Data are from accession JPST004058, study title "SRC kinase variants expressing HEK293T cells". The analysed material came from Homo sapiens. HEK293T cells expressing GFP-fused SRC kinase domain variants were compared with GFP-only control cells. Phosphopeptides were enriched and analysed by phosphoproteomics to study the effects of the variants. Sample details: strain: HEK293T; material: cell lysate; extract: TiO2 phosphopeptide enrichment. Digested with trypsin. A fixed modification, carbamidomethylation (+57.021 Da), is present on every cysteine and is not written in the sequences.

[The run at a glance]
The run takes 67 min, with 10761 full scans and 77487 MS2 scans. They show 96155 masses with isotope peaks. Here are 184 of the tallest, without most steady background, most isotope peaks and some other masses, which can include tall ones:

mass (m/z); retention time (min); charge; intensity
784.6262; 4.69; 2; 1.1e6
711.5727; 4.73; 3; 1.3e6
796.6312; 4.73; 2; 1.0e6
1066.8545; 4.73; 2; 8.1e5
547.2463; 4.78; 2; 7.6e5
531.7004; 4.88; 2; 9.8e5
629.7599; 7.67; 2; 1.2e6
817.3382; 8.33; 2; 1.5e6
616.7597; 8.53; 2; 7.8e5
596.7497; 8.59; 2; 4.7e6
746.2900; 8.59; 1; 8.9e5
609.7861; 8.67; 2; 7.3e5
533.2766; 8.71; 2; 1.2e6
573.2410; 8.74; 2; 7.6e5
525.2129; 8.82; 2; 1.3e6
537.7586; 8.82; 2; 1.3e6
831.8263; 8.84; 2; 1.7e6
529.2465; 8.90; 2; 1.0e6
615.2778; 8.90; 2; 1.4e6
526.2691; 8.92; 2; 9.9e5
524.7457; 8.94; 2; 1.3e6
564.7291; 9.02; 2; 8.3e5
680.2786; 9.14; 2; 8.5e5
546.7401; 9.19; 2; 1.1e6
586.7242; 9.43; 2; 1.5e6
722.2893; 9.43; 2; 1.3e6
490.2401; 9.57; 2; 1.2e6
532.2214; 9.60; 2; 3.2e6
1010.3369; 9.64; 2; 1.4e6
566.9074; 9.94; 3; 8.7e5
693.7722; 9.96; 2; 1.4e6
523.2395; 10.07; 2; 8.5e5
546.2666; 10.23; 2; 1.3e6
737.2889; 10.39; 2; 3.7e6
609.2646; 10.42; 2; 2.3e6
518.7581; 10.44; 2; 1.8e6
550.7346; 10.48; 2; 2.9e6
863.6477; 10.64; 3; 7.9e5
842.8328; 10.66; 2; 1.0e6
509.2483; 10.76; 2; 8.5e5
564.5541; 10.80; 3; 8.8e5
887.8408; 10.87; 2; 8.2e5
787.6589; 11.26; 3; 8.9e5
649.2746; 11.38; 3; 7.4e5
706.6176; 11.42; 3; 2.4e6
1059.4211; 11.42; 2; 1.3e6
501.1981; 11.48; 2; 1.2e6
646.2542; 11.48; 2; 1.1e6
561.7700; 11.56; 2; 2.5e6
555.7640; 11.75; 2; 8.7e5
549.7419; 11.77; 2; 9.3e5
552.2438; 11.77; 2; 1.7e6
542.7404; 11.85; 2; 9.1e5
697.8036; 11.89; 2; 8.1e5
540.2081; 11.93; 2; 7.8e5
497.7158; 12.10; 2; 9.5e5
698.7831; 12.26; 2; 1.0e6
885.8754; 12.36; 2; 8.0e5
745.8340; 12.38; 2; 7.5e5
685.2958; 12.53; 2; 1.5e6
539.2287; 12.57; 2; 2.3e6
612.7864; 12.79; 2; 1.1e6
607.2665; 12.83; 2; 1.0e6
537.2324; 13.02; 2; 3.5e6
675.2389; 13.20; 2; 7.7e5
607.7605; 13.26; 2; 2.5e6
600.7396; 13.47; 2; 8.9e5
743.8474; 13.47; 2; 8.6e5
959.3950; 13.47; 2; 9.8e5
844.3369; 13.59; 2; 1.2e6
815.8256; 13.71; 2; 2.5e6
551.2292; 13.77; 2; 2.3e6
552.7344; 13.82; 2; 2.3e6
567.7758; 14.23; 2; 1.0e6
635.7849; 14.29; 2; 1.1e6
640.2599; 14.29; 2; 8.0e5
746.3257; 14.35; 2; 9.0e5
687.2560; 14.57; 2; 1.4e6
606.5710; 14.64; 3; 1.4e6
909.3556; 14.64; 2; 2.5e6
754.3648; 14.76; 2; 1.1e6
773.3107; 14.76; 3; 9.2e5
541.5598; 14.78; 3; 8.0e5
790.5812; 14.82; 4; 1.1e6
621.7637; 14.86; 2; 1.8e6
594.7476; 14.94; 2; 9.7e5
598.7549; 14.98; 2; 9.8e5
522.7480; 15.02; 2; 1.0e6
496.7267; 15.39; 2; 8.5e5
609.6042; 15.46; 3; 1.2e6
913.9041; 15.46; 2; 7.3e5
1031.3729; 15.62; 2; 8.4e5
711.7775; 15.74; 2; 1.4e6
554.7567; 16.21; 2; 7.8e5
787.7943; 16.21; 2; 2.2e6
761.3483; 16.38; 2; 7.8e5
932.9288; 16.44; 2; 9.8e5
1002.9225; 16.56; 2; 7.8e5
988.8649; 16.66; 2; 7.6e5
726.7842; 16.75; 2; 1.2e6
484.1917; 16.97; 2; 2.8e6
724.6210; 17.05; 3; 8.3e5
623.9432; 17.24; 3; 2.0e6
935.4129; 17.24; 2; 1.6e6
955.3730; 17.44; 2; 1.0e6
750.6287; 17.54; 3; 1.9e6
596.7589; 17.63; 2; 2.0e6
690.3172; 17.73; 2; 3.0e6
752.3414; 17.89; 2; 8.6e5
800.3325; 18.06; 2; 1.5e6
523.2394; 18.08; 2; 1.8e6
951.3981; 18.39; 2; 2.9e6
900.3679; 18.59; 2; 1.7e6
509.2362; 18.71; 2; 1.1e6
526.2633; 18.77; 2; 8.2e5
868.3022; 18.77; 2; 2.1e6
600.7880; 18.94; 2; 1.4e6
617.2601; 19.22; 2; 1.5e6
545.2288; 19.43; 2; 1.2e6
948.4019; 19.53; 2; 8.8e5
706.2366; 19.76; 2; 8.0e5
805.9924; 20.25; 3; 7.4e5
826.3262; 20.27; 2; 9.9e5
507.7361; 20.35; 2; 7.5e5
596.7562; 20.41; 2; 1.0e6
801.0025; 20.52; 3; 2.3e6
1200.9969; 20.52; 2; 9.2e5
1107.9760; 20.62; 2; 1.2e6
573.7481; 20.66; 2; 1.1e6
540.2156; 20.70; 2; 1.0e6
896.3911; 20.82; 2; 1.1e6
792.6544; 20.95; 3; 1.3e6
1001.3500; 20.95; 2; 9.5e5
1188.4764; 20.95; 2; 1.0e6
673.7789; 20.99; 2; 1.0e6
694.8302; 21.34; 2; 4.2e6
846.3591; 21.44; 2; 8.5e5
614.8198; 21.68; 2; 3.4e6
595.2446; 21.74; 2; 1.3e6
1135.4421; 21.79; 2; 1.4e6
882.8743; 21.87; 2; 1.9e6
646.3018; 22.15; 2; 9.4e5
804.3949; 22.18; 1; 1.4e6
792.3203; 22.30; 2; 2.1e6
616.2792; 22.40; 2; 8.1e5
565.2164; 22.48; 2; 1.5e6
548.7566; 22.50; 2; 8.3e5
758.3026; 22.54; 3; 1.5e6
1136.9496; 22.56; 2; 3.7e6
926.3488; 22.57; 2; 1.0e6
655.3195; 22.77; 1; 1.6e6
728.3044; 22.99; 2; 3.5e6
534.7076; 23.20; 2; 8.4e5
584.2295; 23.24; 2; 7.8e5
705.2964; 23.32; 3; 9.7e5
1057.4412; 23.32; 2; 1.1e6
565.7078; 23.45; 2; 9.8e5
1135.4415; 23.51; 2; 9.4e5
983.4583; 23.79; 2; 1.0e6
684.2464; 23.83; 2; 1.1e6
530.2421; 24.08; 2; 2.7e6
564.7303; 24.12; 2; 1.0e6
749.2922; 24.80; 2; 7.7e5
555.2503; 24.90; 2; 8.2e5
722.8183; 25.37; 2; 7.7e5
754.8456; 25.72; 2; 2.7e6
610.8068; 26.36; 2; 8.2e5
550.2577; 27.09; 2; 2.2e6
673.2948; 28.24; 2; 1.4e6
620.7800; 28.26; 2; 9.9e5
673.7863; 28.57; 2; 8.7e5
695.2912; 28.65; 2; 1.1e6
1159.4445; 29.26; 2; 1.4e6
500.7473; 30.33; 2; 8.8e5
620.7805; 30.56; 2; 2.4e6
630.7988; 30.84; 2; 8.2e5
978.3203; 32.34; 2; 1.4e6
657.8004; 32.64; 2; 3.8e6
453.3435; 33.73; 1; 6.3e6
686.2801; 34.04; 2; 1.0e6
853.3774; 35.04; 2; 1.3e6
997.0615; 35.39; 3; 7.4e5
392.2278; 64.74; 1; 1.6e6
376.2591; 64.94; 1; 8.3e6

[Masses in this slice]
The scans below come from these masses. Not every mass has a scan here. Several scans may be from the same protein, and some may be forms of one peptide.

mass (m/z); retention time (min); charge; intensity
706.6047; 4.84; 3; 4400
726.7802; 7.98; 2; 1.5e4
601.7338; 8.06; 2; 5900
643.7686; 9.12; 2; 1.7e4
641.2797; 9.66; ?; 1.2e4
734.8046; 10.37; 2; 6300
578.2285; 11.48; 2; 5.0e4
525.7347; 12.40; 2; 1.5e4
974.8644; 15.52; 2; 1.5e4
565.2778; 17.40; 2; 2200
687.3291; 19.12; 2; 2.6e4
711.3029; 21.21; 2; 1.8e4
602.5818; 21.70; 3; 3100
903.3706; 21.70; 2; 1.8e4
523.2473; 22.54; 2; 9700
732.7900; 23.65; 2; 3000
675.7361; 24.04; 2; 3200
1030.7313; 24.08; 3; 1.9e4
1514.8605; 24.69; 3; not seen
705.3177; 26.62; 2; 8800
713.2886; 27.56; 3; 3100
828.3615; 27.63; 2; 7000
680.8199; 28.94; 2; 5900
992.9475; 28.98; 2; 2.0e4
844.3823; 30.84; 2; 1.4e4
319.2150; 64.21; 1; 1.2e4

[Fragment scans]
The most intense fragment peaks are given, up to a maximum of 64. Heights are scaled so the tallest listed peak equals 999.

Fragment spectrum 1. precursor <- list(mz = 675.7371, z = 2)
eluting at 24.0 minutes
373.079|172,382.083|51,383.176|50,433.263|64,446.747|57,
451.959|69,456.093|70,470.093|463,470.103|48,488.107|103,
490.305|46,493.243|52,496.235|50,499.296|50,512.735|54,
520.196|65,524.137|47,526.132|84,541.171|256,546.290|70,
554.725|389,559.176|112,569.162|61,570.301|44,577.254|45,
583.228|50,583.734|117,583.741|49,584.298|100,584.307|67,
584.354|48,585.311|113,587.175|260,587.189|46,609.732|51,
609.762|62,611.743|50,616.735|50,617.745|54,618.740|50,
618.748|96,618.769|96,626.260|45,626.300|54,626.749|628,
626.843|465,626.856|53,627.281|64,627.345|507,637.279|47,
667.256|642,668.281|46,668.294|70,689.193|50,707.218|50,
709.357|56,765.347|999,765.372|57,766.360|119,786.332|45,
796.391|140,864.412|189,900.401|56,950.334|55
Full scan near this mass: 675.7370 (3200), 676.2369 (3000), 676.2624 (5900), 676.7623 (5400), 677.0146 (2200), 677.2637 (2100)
Matched peaks:
546.290	y4
709.357	y5 +Y
796.391	y6 +S
554.725	y8-98^2
583.228	y9-98^2
707.218	b6-98
626.749	p-98^2
Plausible peptides:
1. SGS[Phospho]Y[Phospho]SYLEER - 65%
2. S[Phospho]GS[Phospho]YSYLEER - 10%
3. SGSY[Phospho]S[Phospho]YLEER - 10%
4. SGS[Phospho]YS[Phospho]YLEER - 5%
Too few site-determining ions to place the modification firmly.

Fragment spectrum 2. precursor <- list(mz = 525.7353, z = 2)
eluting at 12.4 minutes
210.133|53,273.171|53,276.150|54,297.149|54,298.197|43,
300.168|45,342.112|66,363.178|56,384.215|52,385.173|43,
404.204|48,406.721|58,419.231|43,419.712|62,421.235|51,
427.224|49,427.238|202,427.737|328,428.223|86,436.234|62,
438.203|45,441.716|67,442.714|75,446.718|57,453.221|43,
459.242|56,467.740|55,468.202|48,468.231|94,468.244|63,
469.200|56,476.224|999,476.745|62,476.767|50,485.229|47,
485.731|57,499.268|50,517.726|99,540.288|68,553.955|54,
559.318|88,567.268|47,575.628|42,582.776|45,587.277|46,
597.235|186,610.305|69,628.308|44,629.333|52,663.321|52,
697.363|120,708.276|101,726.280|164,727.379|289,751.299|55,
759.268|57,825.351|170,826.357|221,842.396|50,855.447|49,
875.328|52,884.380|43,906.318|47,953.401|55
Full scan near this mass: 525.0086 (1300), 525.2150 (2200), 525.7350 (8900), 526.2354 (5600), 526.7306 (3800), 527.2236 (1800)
Matched peaks:
597.235	y5
726.280	y6 +E
825.351	y7 +V
953.401	y8 +Q
428.223	y4-98
499.268	y5-98
628.308	y6-98
708.276	y6-18
727.379	y7-98
855.447	y8-98
468.202	y8-18^2
476.745	p-98^2
Plausible peptides:
1. PQVEASS[Phospho]PR - 80%
2. PQVEAS[Phospho]SPR - 20%
Too few site-determining ions to place the modification firmly.

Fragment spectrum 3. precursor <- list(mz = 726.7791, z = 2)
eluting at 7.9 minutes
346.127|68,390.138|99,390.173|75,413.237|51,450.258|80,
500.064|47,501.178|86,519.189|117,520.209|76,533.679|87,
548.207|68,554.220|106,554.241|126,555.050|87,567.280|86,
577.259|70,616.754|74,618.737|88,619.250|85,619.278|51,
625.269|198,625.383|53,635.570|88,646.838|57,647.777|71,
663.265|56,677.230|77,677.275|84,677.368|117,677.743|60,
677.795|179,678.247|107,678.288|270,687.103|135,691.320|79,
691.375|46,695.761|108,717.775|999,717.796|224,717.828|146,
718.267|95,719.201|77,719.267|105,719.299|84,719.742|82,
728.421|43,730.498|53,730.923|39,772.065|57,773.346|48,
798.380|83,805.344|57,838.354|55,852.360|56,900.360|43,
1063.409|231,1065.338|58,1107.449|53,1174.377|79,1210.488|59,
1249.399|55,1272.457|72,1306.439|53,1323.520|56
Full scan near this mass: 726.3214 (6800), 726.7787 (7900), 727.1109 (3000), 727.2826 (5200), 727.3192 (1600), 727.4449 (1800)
Matched peaks:
390.138	y2 +Y[Phospho]K
519.189	y3 +E
1107.449	y8
554.220	y8^2
618.737	y9^2 +E
1323.520	y10 +S
346.127	b3 +ESE
1063.409	b9
1306.439	b10 +Y[Phospho]
501.178	y3-18
677.795	p-98^2
717.775	p-18^2
718.267	p-17^2
Plausible peptides:
1. ESETSREDEY[Phospho]K - 99%

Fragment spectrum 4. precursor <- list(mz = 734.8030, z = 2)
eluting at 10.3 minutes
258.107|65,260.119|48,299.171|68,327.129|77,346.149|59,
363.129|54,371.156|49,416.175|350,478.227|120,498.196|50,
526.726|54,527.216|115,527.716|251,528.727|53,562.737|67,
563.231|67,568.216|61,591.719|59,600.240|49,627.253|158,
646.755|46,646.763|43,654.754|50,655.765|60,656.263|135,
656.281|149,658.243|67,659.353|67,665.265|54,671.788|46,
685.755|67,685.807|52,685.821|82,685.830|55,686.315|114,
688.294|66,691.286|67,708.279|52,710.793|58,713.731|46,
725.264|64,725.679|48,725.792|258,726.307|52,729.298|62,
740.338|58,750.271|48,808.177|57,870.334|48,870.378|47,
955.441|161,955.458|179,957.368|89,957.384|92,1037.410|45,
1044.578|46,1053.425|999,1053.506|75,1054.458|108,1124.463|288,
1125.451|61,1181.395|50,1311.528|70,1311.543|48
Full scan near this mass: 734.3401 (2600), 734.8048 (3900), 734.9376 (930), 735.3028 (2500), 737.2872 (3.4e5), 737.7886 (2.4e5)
Matched peaks:
498.196	y4
1053.425	y9
527.216	y9^2
1124.463	y10 +A
562.737	y10^2
627.253	y11^2 +E
655.765	y12^2 +G
691.286	y13^2 +A
416.175	b5
729.298	b8 +PSE
955.441	y9-98
478.227	y9-98^2
646.763	y12-18^2
327.129	b4-18
685.807	p-98^2
725.792	p-18^2
258.107	internal AGE
Plausible peptides:
1. SAGEAPSENQS[Phospho]PSK - 65%
2. SAGEAPSENQSPS[Phospho]K - 35%
Too few site-determining ions to place the modification firmly.

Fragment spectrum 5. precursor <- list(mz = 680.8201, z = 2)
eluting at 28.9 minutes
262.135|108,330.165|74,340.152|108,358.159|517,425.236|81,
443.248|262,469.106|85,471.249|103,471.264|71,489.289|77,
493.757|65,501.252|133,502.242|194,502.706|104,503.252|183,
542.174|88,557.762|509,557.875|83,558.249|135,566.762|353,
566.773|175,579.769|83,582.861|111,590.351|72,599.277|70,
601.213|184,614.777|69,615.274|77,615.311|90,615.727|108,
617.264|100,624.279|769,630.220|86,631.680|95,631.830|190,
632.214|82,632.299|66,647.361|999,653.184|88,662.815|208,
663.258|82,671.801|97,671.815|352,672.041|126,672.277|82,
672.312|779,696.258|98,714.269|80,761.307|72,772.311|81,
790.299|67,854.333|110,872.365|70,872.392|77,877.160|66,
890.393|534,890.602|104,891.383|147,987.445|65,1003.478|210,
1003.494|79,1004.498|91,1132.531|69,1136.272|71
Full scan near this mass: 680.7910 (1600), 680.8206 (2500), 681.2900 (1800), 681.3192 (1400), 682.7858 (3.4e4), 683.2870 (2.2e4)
Matched peaks:
489.289	y3 +WRK
590.351	y4 +T
647.361	y5 +G
890.393	y6 +Y[Phospho]
1003.478	y7 +L
502.242	y7^2
1132.531	y8 +E
566.762	y8^2
624.279	y9^2 +D
358.159	b3 +LDE
471.249	b4 +L
714.269	b5 +Y[Phospho]
872.392	y6-18
557.762	y8-18^2
558.249	y8-17^2
615.274	y9-18^2
340.152	b3-18
696.258	b5-18
854.333	b7-18
330.165	a3
443.248	a4
631.830	p-98^2
671.815	p-18^2
672.312	p-17^2
Plausible peptides:
1. LDELY[Phospho]GTWRK - 99%

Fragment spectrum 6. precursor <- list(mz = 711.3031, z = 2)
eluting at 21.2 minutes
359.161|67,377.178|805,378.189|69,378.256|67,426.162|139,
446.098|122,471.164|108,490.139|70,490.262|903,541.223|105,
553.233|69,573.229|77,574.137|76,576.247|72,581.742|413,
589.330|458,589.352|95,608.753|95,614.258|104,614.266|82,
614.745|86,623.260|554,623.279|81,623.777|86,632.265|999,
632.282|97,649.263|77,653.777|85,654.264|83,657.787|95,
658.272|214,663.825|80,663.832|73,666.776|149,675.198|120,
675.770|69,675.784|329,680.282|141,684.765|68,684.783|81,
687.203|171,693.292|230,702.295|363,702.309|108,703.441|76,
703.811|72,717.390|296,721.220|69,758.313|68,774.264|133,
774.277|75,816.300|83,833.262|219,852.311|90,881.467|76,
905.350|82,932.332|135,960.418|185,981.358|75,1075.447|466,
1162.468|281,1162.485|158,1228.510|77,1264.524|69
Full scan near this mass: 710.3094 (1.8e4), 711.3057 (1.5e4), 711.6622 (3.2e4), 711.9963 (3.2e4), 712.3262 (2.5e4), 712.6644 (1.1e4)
Matched peaks:
377.178	y3 +SDR
490.262	y4 +I
589.330	y5 +V
717.390	y6 +Q
960.418	y7 +Y[Phospho]
1075.447	y8 +D
1162.485	y9 +S
581.742	y9^2
632.265	y10^2 +T
675.784	y11^2 +S
932.332	b8
573.229	y9-17^2
623.260	y10-18^2
666.776	y11-18^2
687.203	b6-18
702.295	p-18^2
446.098	internal SDY[Phospho]
471.164	internal Y[Phospho]QV
Plausible peptides:
1. ASTSDY[Phospho]QVISDR - 99%

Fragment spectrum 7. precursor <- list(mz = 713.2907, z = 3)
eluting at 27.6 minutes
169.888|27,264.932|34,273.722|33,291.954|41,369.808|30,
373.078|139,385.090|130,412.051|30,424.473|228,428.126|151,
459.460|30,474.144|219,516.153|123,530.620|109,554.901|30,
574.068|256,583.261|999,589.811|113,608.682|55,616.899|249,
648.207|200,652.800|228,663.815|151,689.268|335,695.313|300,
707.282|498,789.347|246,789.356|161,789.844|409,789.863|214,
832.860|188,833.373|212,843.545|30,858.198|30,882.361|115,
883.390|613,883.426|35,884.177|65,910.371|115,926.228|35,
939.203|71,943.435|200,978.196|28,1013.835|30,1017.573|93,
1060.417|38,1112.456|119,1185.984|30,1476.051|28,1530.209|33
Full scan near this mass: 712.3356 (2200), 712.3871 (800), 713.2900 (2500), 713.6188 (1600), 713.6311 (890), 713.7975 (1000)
Matched peaks:
695.313	y12^2
789.347	y14^2 +ST
832.860	y15^2 +S
883.390	y16^2 +T
373.078	b2 +Y[Phospho]E
707.282	p-18^3
789.844	y14^2 M+1
Plausible peptides:
1. Y[Phospho]ETSSTSAGDRY[Phospho]DSLLGR - 55%
2. something unlisted - 45%

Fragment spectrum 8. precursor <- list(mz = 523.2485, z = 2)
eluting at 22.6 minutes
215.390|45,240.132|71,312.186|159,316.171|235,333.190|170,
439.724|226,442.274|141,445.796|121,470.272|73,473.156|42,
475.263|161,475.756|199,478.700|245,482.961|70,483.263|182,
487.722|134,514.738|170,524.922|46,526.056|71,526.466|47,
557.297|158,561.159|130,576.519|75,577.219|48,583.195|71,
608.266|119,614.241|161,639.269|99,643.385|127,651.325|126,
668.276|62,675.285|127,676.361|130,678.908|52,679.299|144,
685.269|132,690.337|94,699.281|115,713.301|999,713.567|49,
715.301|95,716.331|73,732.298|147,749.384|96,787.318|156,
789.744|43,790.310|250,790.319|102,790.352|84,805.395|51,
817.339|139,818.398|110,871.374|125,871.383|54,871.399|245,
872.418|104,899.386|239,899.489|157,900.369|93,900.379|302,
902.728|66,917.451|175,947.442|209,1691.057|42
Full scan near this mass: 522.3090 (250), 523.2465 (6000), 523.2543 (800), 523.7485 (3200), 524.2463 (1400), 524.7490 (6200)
Matched peaks:
333.190	y2 +WK
675.285	y4 +VY[Phospho]
790.319	y5 +D
470.272	b4
713.301	b5 +Y[Phospho]
899.386	b6 +W
316.171	y2-17
442.274	a4
871.383	a6
514.738	p-17^2
Plausible peptides:
1. VRDVY[Phospho]WK - 80%
2. something unlisted - 20%

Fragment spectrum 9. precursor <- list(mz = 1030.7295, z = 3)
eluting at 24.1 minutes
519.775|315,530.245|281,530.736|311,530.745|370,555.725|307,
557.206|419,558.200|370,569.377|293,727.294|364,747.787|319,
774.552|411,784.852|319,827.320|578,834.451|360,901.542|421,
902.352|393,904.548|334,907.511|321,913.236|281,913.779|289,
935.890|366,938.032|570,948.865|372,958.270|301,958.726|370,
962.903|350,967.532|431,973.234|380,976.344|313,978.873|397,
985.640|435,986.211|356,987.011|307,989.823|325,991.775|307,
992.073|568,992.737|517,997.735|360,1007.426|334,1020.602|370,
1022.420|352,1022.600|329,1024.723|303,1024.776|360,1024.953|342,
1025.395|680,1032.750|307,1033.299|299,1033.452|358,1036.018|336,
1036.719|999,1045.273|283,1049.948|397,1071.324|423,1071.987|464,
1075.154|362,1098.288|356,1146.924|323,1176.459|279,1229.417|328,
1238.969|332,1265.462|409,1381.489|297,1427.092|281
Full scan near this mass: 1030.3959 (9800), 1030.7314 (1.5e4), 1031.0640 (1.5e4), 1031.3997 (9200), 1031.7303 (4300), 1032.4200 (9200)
Matched peaks:
1033.452	y10
827.320	y17^2
978.873	y20^2 +SES
1238.969	y25^2
976.344	b19-18^2
1229.417	b24-17^2
997.735	p-98^3
1024.723	p-17^3
Plausible peptides:
1. HCDSINSDFGSESGGCGDSSPGPS[Phospho]ASQGPR with an M+1 precursor - 20%
2. HCDSINSDFGSESGGCGDSSPGPSAS[Phospho]QGPR with an M+1 precursor - 20%
3. HCDSINS[Phospho]DFGSESGGCGDSSPGPSASQGPR with an M+1 precursor - 5%
4. something unlisted - 55%
Too few site-determining ions to place the modification firmly.

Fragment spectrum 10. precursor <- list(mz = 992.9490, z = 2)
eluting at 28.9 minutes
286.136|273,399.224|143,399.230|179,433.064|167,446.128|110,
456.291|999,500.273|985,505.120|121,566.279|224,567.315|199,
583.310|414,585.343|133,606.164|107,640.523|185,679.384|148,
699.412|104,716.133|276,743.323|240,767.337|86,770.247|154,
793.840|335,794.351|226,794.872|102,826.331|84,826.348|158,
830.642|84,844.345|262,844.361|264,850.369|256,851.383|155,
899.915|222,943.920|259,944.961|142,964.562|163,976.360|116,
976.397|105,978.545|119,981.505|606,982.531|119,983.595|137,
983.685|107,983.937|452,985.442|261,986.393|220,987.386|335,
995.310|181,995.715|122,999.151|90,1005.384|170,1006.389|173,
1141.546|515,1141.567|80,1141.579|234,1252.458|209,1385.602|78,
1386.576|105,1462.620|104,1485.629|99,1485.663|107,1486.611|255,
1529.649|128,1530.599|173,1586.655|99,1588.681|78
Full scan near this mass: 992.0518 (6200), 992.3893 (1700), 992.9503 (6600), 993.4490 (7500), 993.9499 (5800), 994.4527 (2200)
Matched peaks:
456.291	y4
585.343	y5 +E
981.505	y9
1141.546	y10 +C
1485.629	y12 +TY[Phospho]
743.323	y12^2
1586.655	y13 +T
793.840	y13^2
850.369	y14^2 +I
899.915	y15^2 +V
286.136	b3 +GEV
399.224	b4 +I
500.273	b5 +T
844.345	b7 +TY[Phospho]
567.315	y5-18
583.310	b6-18
826.331	b7-18
983.937	p-18^2
606.164	internal TTY[Phospho]C
Plausible peptides:
1. GEVITTY[Phospho]CPANNEPIAR - 95%

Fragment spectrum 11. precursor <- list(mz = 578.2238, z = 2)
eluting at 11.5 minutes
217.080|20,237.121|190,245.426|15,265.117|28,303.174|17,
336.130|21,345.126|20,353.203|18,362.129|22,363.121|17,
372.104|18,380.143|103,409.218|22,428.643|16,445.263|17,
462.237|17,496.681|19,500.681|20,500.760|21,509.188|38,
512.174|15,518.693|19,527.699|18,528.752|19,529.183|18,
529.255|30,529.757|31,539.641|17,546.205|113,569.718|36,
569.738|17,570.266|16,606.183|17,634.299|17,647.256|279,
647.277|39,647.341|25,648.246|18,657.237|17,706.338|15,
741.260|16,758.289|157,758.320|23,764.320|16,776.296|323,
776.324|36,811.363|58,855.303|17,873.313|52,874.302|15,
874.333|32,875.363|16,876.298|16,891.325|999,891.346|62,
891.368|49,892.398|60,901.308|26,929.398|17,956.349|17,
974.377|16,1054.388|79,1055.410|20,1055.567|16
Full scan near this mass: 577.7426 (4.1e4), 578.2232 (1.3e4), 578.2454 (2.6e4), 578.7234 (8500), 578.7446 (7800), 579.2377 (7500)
Matched peaks:
303.174	y2 +QR
546.205	y3 +Y[Phospho]
647.256	y4 +T
776.296	y5 +E
891.325	y6 +D
1054.388	y7 +Y
527.699	y7^2
265.117	b2 +TY
380.143	b3 +D
509.188	b4 +E
529.183	y3-17
758.289	y5-18
873.313	y6-18
874.302	y6-17
518.693	y7-18^2
362.129	b3-18
237.121	a2
569.718	p-17^2
Plausible peptides:
1. TYDETY[Phospho]QR - 99%

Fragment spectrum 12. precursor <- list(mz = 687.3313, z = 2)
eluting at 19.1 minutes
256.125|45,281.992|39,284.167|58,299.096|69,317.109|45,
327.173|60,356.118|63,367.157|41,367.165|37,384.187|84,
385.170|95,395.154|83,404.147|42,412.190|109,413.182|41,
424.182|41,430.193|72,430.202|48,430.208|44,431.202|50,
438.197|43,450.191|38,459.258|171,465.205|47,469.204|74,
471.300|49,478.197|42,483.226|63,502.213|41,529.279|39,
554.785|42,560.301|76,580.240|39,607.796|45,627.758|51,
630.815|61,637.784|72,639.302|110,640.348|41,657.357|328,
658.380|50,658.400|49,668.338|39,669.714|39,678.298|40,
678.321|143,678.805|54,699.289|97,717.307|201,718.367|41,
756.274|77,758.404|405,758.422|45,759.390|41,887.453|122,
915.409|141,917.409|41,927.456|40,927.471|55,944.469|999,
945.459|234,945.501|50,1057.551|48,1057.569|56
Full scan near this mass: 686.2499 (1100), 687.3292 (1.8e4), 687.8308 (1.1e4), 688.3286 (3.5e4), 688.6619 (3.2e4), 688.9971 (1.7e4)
Matched peaks:
459.258	y5
560.301	y6 +T
657.357	y7 +P
758.404	y8 +T
887.453	y9 +E
944.469	y10 +G
1057.551	y11 +I
529.279	y11^2
317.109	b4
430.193	b5 +I
717.307	b8 +GET
915.409	b10 +PT
299.096	b4-18
469.204	b6-18
699.289	b8-18
678.321	p-18^2
385.170	internal GETP
Plausible peptides:
1. GGDSIGETPTPGASK - 99%

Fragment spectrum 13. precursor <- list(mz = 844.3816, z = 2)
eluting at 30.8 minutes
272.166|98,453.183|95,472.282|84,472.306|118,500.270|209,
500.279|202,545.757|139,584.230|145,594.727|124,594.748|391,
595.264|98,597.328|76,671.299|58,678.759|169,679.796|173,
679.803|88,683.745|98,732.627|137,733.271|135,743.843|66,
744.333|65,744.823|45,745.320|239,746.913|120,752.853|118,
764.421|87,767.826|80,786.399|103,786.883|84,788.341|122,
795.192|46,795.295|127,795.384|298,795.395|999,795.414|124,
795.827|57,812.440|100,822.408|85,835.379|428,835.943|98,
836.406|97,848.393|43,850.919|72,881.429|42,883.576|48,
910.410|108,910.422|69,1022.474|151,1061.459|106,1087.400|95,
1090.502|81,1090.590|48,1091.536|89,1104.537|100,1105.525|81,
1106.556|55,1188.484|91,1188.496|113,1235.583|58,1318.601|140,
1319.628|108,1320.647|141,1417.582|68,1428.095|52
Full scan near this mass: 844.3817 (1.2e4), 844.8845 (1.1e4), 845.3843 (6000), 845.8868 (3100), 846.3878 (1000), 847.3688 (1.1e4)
Matched peaks:
272.166	y2 +PR
453.183	y3 +T[Phospho]
584.230	y4 +M
910.422	y7 +PTK
1188.484	y9 +PT[Phospho]
594.748	y9^2
679.803	y11^2 +GL
744.333	y12^2 +E
500.270	b5
597.328	b6 +P
1104.537	b10
1235.583	b11 +M
812.440	y7-98
1090.502	y9-98
545.757	y9-98^2
671.299	y11-17^2
1318.601	b12-98
795.395	p-98^2
835.379	p-18^2
Plausible peptides:
1. ISEGLPT[Phospho]PTKMT[Phospho]PR - 98%

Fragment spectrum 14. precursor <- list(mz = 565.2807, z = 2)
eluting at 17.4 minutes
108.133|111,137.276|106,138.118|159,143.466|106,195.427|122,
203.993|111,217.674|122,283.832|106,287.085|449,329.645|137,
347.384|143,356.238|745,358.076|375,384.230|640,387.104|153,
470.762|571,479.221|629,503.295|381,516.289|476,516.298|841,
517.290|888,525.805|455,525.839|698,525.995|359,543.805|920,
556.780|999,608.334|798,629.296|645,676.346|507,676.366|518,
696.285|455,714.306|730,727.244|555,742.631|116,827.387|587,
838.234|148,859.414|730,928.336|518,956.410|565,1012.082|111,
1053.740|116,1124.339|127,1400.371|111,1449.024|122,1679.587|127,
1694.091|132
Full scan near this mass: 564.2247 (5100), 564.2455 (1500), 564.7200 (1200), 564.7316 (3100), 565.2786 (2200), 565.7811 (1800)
Matched peaks:
503.295	y4
859.414	y6 +IY[Phospho]
384.230	b3 +RNI
714.306	b5 +Y[Phospho]S
827.387	b6 +L
956.410	y7-17
696.285	b5-18
356.238	a3
516.289	p-98^2
556.780	p-17^2
Plausible peptides:
1. RNIY[Phospho]SLQR - 99%

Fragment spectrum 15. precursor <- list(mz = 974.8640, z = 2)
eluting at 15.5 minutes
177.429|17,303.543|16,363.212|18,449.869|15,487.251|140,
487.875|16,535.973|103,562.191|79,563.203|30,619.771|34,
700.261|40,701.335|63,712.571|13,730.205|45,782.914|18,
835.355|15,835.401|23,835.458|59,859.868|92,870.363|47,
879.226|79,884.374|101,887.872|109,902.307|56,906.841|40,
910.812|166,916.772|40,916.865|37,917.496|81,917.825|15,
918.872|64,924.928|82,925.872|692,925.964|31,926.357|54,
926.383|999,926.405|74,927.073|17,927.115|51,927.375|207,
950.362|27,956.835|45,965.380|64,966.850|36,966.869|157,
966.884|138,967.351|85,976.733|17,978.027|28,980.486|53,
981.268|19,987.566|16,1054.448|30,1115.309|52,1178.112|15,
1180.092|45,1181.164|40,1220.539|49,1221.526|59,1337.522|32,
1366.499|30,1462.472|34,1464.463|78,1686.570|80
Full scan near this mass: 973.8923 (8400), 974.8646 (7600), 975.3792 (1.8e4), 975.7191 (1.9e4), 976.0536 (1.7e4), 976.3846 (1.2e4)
Matched peaks:
487.251	y4
1220.539	y10
562.191	b4
1115.309	b8
1462.472	b11 +SPY
925.872	p-98^2
Plausible peptides:
1. HKS[Phospho]ES[Phospho]PCESPYPNEK - 75%
2. HKSES[Phospho]PCES[Phospho]PYPNEK - 5%
3. something unlisted - 20%
Too few site-determining ions to place the modification firmly.

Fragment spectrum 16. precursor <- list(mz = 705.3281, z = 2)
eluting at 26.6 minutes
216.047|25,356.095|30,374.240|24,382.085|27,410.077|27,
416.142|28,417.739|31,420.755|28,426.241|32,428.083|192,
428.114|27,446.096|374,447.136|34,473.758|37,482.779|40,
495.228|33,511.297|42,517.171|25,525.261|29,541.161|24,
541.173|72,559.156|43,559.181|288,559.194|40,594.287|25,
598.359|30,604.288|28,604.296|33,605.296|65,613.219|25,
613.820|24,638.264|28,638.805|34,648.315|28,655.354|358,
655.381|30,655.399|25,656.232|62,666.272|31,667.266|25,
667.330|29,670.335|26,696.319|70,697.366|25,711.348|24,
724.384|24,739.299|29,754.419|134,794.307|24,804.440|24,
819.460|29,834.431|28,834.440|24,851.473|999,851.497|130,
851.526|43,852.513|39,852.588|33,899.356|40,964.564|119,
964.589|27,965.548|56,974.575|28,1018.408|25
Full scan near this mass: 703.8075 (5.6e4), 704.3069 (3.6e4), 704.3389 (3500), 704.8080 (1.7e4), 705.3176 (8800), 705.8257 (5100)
Matched peaks:
374.240	y3 +NLK
511.297	y4 +H
655.354	y6 +GS
754.419	y7 +V
851.473	y8 +P
426.241	y8^2
964.564	y9 +L
482.779	y9^2
604.296	y10^2 +Y[Phospho]
446.096	b3 +DSY[Phospho]
559.181	b4 +L
656.232	b5 +P
899.356	b8 +VGS
834.440	y8-17
638.805	y11-18^2
428.083	b3-18
541.173	b4-18
794.307	b7-18
1018.408	b9-18
696.319	p-18^2
Plausible peptides:
1. DSY[Phospho]LPVGSHNLK - 99%

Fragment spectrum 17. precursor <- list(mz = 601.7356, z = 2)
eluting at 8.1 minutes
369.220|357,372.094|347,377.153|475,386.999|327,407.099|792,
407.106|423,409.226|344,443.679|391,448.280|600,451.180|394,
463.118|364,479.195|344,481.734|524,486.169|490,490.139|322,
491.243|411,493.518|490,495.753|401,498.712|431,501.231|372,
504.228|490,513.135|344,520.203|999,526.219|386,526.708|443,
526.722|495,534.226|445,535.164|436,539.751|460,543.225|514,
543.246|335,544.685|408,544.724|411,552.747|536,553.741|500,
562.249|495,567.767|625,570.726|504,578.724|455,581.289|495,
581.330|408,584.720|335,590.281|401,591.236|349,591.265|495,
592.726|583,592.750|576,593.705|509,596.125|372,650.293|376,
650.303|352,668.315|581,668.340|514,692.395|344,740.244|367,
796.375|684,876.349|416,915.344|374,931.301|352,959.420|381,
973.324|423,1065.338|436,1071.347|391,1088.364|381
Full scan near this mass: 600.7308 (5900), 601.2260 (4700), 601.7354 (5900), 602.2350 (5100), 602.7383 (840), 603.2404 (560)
Matched peaks:
409.226	y3 +HPR
581.289	y5 +GD
668.315	y6 +S
796.375	y7 +Q
520.203	y8^2 +Y[Phospho]
407.099	b2 +YY[Phospho]
535.164	b3 +Q
931.301	b7
650.303	y6-18
552.747	p-98^2
592.726	p-18^2
Plausible peptides:
1. YY[Phospho]QSGDHPR - 85%
2. Y[Phospho]YQSGDHPR - 10%
Too few site-determining ions to place the modification firmly.

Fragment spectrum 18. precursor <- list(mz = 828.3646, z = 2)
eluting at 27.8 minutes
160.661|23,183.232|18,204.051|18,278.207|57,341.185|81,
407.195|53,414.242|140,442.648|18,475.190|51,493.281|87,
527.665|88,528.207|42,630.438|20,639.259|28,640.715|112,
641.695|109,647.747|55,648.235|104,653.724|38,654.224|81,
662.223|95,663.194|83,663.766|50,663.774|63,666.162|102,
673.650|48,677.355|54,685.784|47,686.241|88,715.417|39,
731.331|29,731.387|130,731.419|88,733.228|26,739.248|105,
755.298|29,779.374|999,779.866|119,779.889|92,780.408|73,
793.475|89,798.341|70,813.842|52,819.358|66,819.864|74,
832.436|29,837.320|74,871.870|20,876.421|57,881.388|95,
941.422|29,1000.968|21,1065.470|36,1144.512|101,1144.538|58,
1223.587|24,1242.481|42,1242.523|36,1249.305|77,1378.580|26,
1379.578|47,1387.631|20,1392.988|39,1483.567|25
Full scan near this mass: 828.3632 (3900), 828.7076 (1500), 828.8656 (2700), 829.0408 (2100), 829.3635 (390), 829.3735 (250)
Matched peaks:
407.195	y3 +EMK
881.388	y7
1242.481	y10 +PPS[Phospho]
685.784	y11^2 +K
414.242	b4
1378.580	b12
755.298	b13^2 +M
1144.512	y10-98
1387.631	y12-98
493.281	b5-18
677.355	b7-98
941.422	b9-98
779.374	p-98^2
819.358	p-18^2
819.864	p-17^2
739.248	internal PS[Phospho]PS[Phospho]PI
Plausible peptides:
1. AVDKPPS[Phospho]PS[Phospho]PIEMK - 99%

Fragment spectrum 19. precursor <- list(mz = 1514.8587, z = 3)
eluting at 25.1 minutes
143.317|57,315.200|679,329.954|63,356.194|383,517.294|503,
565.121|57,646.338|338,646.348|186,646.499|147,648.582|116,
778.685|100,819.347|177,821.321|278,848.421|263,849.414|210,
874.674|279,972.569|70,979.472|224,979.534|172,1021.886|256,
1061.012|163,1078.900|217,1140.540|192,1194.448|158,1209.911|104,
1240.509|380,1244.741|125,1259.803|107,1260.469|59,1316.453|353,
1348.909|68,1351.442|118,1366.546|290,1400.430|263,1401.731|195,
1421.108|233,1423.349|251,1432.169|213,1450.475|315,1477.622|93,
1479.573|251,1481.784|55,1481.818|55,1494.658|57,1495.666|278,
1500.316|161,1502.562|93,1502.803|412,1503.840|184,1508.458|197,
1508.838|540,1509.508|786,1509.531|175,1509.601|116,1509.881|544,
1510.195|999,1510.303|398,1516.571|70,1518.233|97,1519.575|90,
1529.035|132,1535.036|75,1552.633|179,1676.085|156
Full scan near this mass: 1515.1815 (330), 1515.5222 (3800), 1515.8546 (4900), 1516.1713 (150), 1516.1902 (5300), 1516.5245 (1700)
Matched peaks: none made
Plausible peptides: not identified

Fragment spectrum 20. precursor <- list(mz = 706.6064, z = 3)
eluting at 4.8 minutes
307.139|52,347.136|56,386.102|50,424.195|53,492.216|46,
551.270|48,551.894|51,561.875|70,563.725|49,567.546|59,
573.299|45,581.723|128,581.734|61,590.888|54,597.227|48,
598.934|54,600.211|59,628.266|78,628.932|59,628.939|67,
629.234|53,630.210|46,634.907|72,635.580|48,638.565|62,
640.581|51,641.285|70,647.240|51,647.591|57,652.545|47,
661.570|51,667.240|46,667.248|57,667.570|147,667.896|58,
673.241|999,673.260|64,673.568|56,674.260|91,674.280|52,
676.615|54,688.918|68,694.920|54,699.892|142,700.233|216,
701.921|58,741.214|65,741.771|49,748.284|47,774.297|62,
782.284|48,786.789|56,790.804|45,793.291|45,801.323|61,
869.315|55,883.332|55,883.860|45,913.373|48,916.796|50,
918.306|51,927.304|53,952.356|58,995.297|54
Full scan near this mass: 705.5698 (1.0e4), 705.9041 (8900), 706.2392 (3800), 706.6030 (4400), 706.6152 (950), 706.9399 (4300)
Matched peaks:
307.139	y2 +CK
883.332	y14^2
634.907	y15^3 +H
424.195	b4
918.306	y6-18
774.297	y12-18^2
Plausible peptides:
1. SQHAEEQSNNGRY[Phospho]DDCK - 45%
2. SQHAEEQS[Phospho]NNGRYDDCK - 15%
3. something unlisted - 40%
Too few site-determining ions to place the modification firmly.

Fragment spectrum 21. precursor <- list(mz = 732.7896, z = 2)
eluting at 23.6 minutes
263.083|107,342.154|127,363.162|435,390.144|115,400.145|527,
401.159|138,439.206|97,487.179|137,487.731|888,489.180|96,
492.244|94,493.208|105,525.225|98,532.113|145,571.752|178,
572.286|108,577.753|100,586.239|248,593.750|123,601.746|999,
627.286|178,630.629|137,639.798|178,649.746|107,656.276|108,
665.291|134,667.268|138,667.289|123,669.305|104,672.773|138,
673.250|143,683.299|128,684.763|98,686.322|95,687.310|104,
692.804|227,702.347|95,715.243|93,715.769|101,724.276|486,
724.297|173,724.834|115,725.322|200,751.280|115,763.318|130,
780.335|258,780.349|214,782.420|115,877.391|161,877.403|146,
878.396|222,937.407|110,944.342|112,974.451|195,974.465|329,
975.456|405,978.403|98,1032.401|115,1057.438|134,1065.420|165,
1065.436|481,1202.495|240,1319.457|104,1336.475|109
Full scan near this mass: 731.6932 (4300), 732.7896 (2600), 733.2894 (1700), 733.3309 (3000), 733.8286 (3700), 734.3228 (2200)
Matched peaks:
390.144	y2 +Y[Phospho]K
978.403	y7
1065.436	y8 +S
1202.495	y9 +H
601.746	y9^2
667.268	y10^2 +M
400.145	b3 +MMH
487.179	b4 +S
715.243	b6-17
944.342	b8-18
1057.438	b9-18
724.276	p-17^2
Plausible peptides:
1. MMHSNMETLY[Phospho]K - 99%

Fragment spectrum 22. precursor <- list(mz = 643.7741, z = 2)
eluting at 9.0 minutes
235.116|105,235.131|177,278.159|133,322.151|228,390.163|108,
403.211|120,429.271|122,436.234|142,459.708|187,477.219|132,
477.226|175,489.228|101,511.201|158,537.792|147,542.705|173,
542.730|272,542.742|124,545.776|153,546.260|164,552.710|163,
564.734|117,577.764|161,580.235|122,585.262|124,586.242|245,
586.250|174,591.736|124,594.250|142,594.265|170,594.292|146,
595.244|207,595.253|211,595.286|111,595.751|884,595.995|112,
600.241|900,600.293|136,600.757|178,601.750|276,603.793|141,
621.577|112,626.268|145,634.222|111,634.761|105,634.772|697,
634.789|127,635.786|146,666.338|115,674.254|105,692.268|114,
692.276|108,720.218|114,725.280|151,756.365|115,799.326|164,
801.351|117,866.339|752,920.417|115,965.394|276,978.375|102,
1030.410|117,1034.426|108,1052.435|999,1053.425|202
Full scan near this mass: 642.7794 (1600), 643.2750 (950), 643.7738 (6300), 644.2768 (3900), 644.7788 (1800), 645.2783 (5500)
Matched peaks:
692.268	y6
866.339	y8 +SS
965.394	y9 +V
1052.435	y10 +S
595.244	y11^2 +H
235.116	b2 +PH
322.151	b3 +S
595.286	b6 +VSS
674.254	y6-18
1034.426	y10-18
586.242	y11-18^2
403.211	b4-18
634.772	p-18^2
Plausible peptides:
1. PHSVSSAGSSY[Phospho]K - 65%
2. something unlisted - 35%

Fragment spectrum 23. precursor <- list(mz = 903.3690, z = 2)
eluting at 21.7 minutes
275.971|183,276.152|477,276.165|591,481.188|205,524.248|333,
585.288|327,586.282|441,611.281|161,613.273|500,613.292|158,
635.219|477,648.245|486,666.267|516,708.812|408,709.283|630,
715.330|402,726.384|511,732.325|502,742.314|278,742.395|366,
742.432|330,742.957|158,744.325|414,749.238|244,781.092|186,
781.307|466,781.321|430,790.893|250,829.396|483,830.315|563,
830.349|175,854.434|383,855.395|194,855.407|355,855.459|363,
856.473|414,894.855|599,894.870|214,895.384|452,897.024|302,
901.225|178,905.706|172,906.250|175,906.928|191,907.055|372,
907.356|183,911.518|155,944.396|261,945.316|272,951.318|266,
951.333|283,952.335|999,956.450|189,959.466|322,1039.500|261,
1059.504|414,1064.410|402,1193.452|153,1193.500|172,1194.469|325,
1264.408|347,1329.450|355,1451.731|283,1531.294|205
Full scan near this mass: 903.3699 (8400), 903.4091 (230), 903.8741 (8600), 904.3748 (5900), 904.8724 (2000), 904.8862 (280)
Matched peaks:
276.152	y2 +EK
749.238	y5 +DY[Phospho]D
951.333	y7 +TT
1064.410	y8 +L
1193.452	y9 +E
781.307	y13^2
613.273	b6
742.314	b7 +E
855.407	b8 +L
956.450	b9 +T
830.315	b14^2
1039.500	b10-18
894.855	p-17^2
Plausible peptides:
1. MISSGHELTTDY[Phospho]DEK - 98%

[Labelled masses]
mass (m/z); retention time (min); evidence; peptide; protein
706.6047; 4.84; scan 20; SQHAEEQSNNGRY[Phospho]DDCK (only a guess); USP34, if the peptide is right
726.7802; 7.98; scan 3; ESETSREDEY[Phospho]K; PPP1R12A
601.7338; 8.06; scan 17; YY[Phospho]QSGDHPR (site uncertain); LATS1
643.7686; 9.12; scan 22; PHSVSSAGSSY[Phospho]K (uncertain); UBN1, if the peptide is right
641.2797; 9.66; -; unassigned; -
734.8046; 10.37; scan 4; SAGEAPSENQS[Phospho]PSK (site uncertain); PWWP2A
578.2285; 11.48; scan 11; TYDETY[Phospho]QR; PPP1R12A
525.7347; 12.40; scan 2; PQVEASS[Phospho]PR (site uncertain); NEK9
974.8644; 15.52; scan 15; HKS[Phospho]ES[Phospho]PCESPYPNEK (uncertain); THOC2, if the peptide is right
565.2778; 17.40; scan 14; RNIY[Phospho]SLQR; CWC25
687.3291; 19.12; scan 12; GGDSIGETPTPGASK; SF3B1
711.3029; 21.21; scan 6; ASTSDY[Phospho]QVISDR; NUP35
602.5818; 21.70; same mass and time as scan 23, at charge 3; MISSGHELTTDY[Phospho]DEK; USP34
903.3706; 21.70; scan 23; MISSGHELTTDY[Phospho]DEK; USP34
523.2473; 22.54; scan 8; VRDVY[Phospho]WK (uncertain); SF3B1, if the peptide is right
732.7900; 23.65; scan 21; MMHSNMETLY[Phospho]K; DIAPH1
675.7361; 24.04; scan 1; SGS[Phospho]Y[Phospho]SYLEER (site uncertain); PPP1R12A
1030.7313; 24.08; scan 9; HCDSINSDFGSESGGCGDSSPGPS[Phospho]ASQGPR with an M+1 precursor (only a guess); NEK9, if the peptide is right
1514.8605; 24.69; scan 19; unassigned; -
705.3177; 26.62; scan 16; DSY[Phospho]LPVGSHNLK; POLE
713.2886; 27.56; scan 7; Y[Phospho]ETSSTSAGDRY[Phospho]DSLLGR (uncertain); PPP1R12A, if the peptide is right
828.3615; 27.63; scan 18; AVDKPPS[Phospho]PS[Phospho]PIEMK; BCL11A
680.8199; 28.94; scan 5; LDELY[Phospho]GTWRK; RPL4
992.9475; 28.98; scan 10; GEVITTY[Phospho]CPANNEPIAR; ALDH7A1
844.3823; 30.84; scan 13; ISEGLPT[Phospho]PTKMT[Phospho]PR; RB1
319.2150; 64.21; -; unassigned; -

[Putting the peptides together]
- Scans 1, 3 and 11: 3 peptides of Protein phosphatase 1 regulatory subunit 12A (PPP1R12A, O14974). These scans cover residues 745-755, 761-768 and 908-917 of its 1030 residues. Scan 7 may belong here too.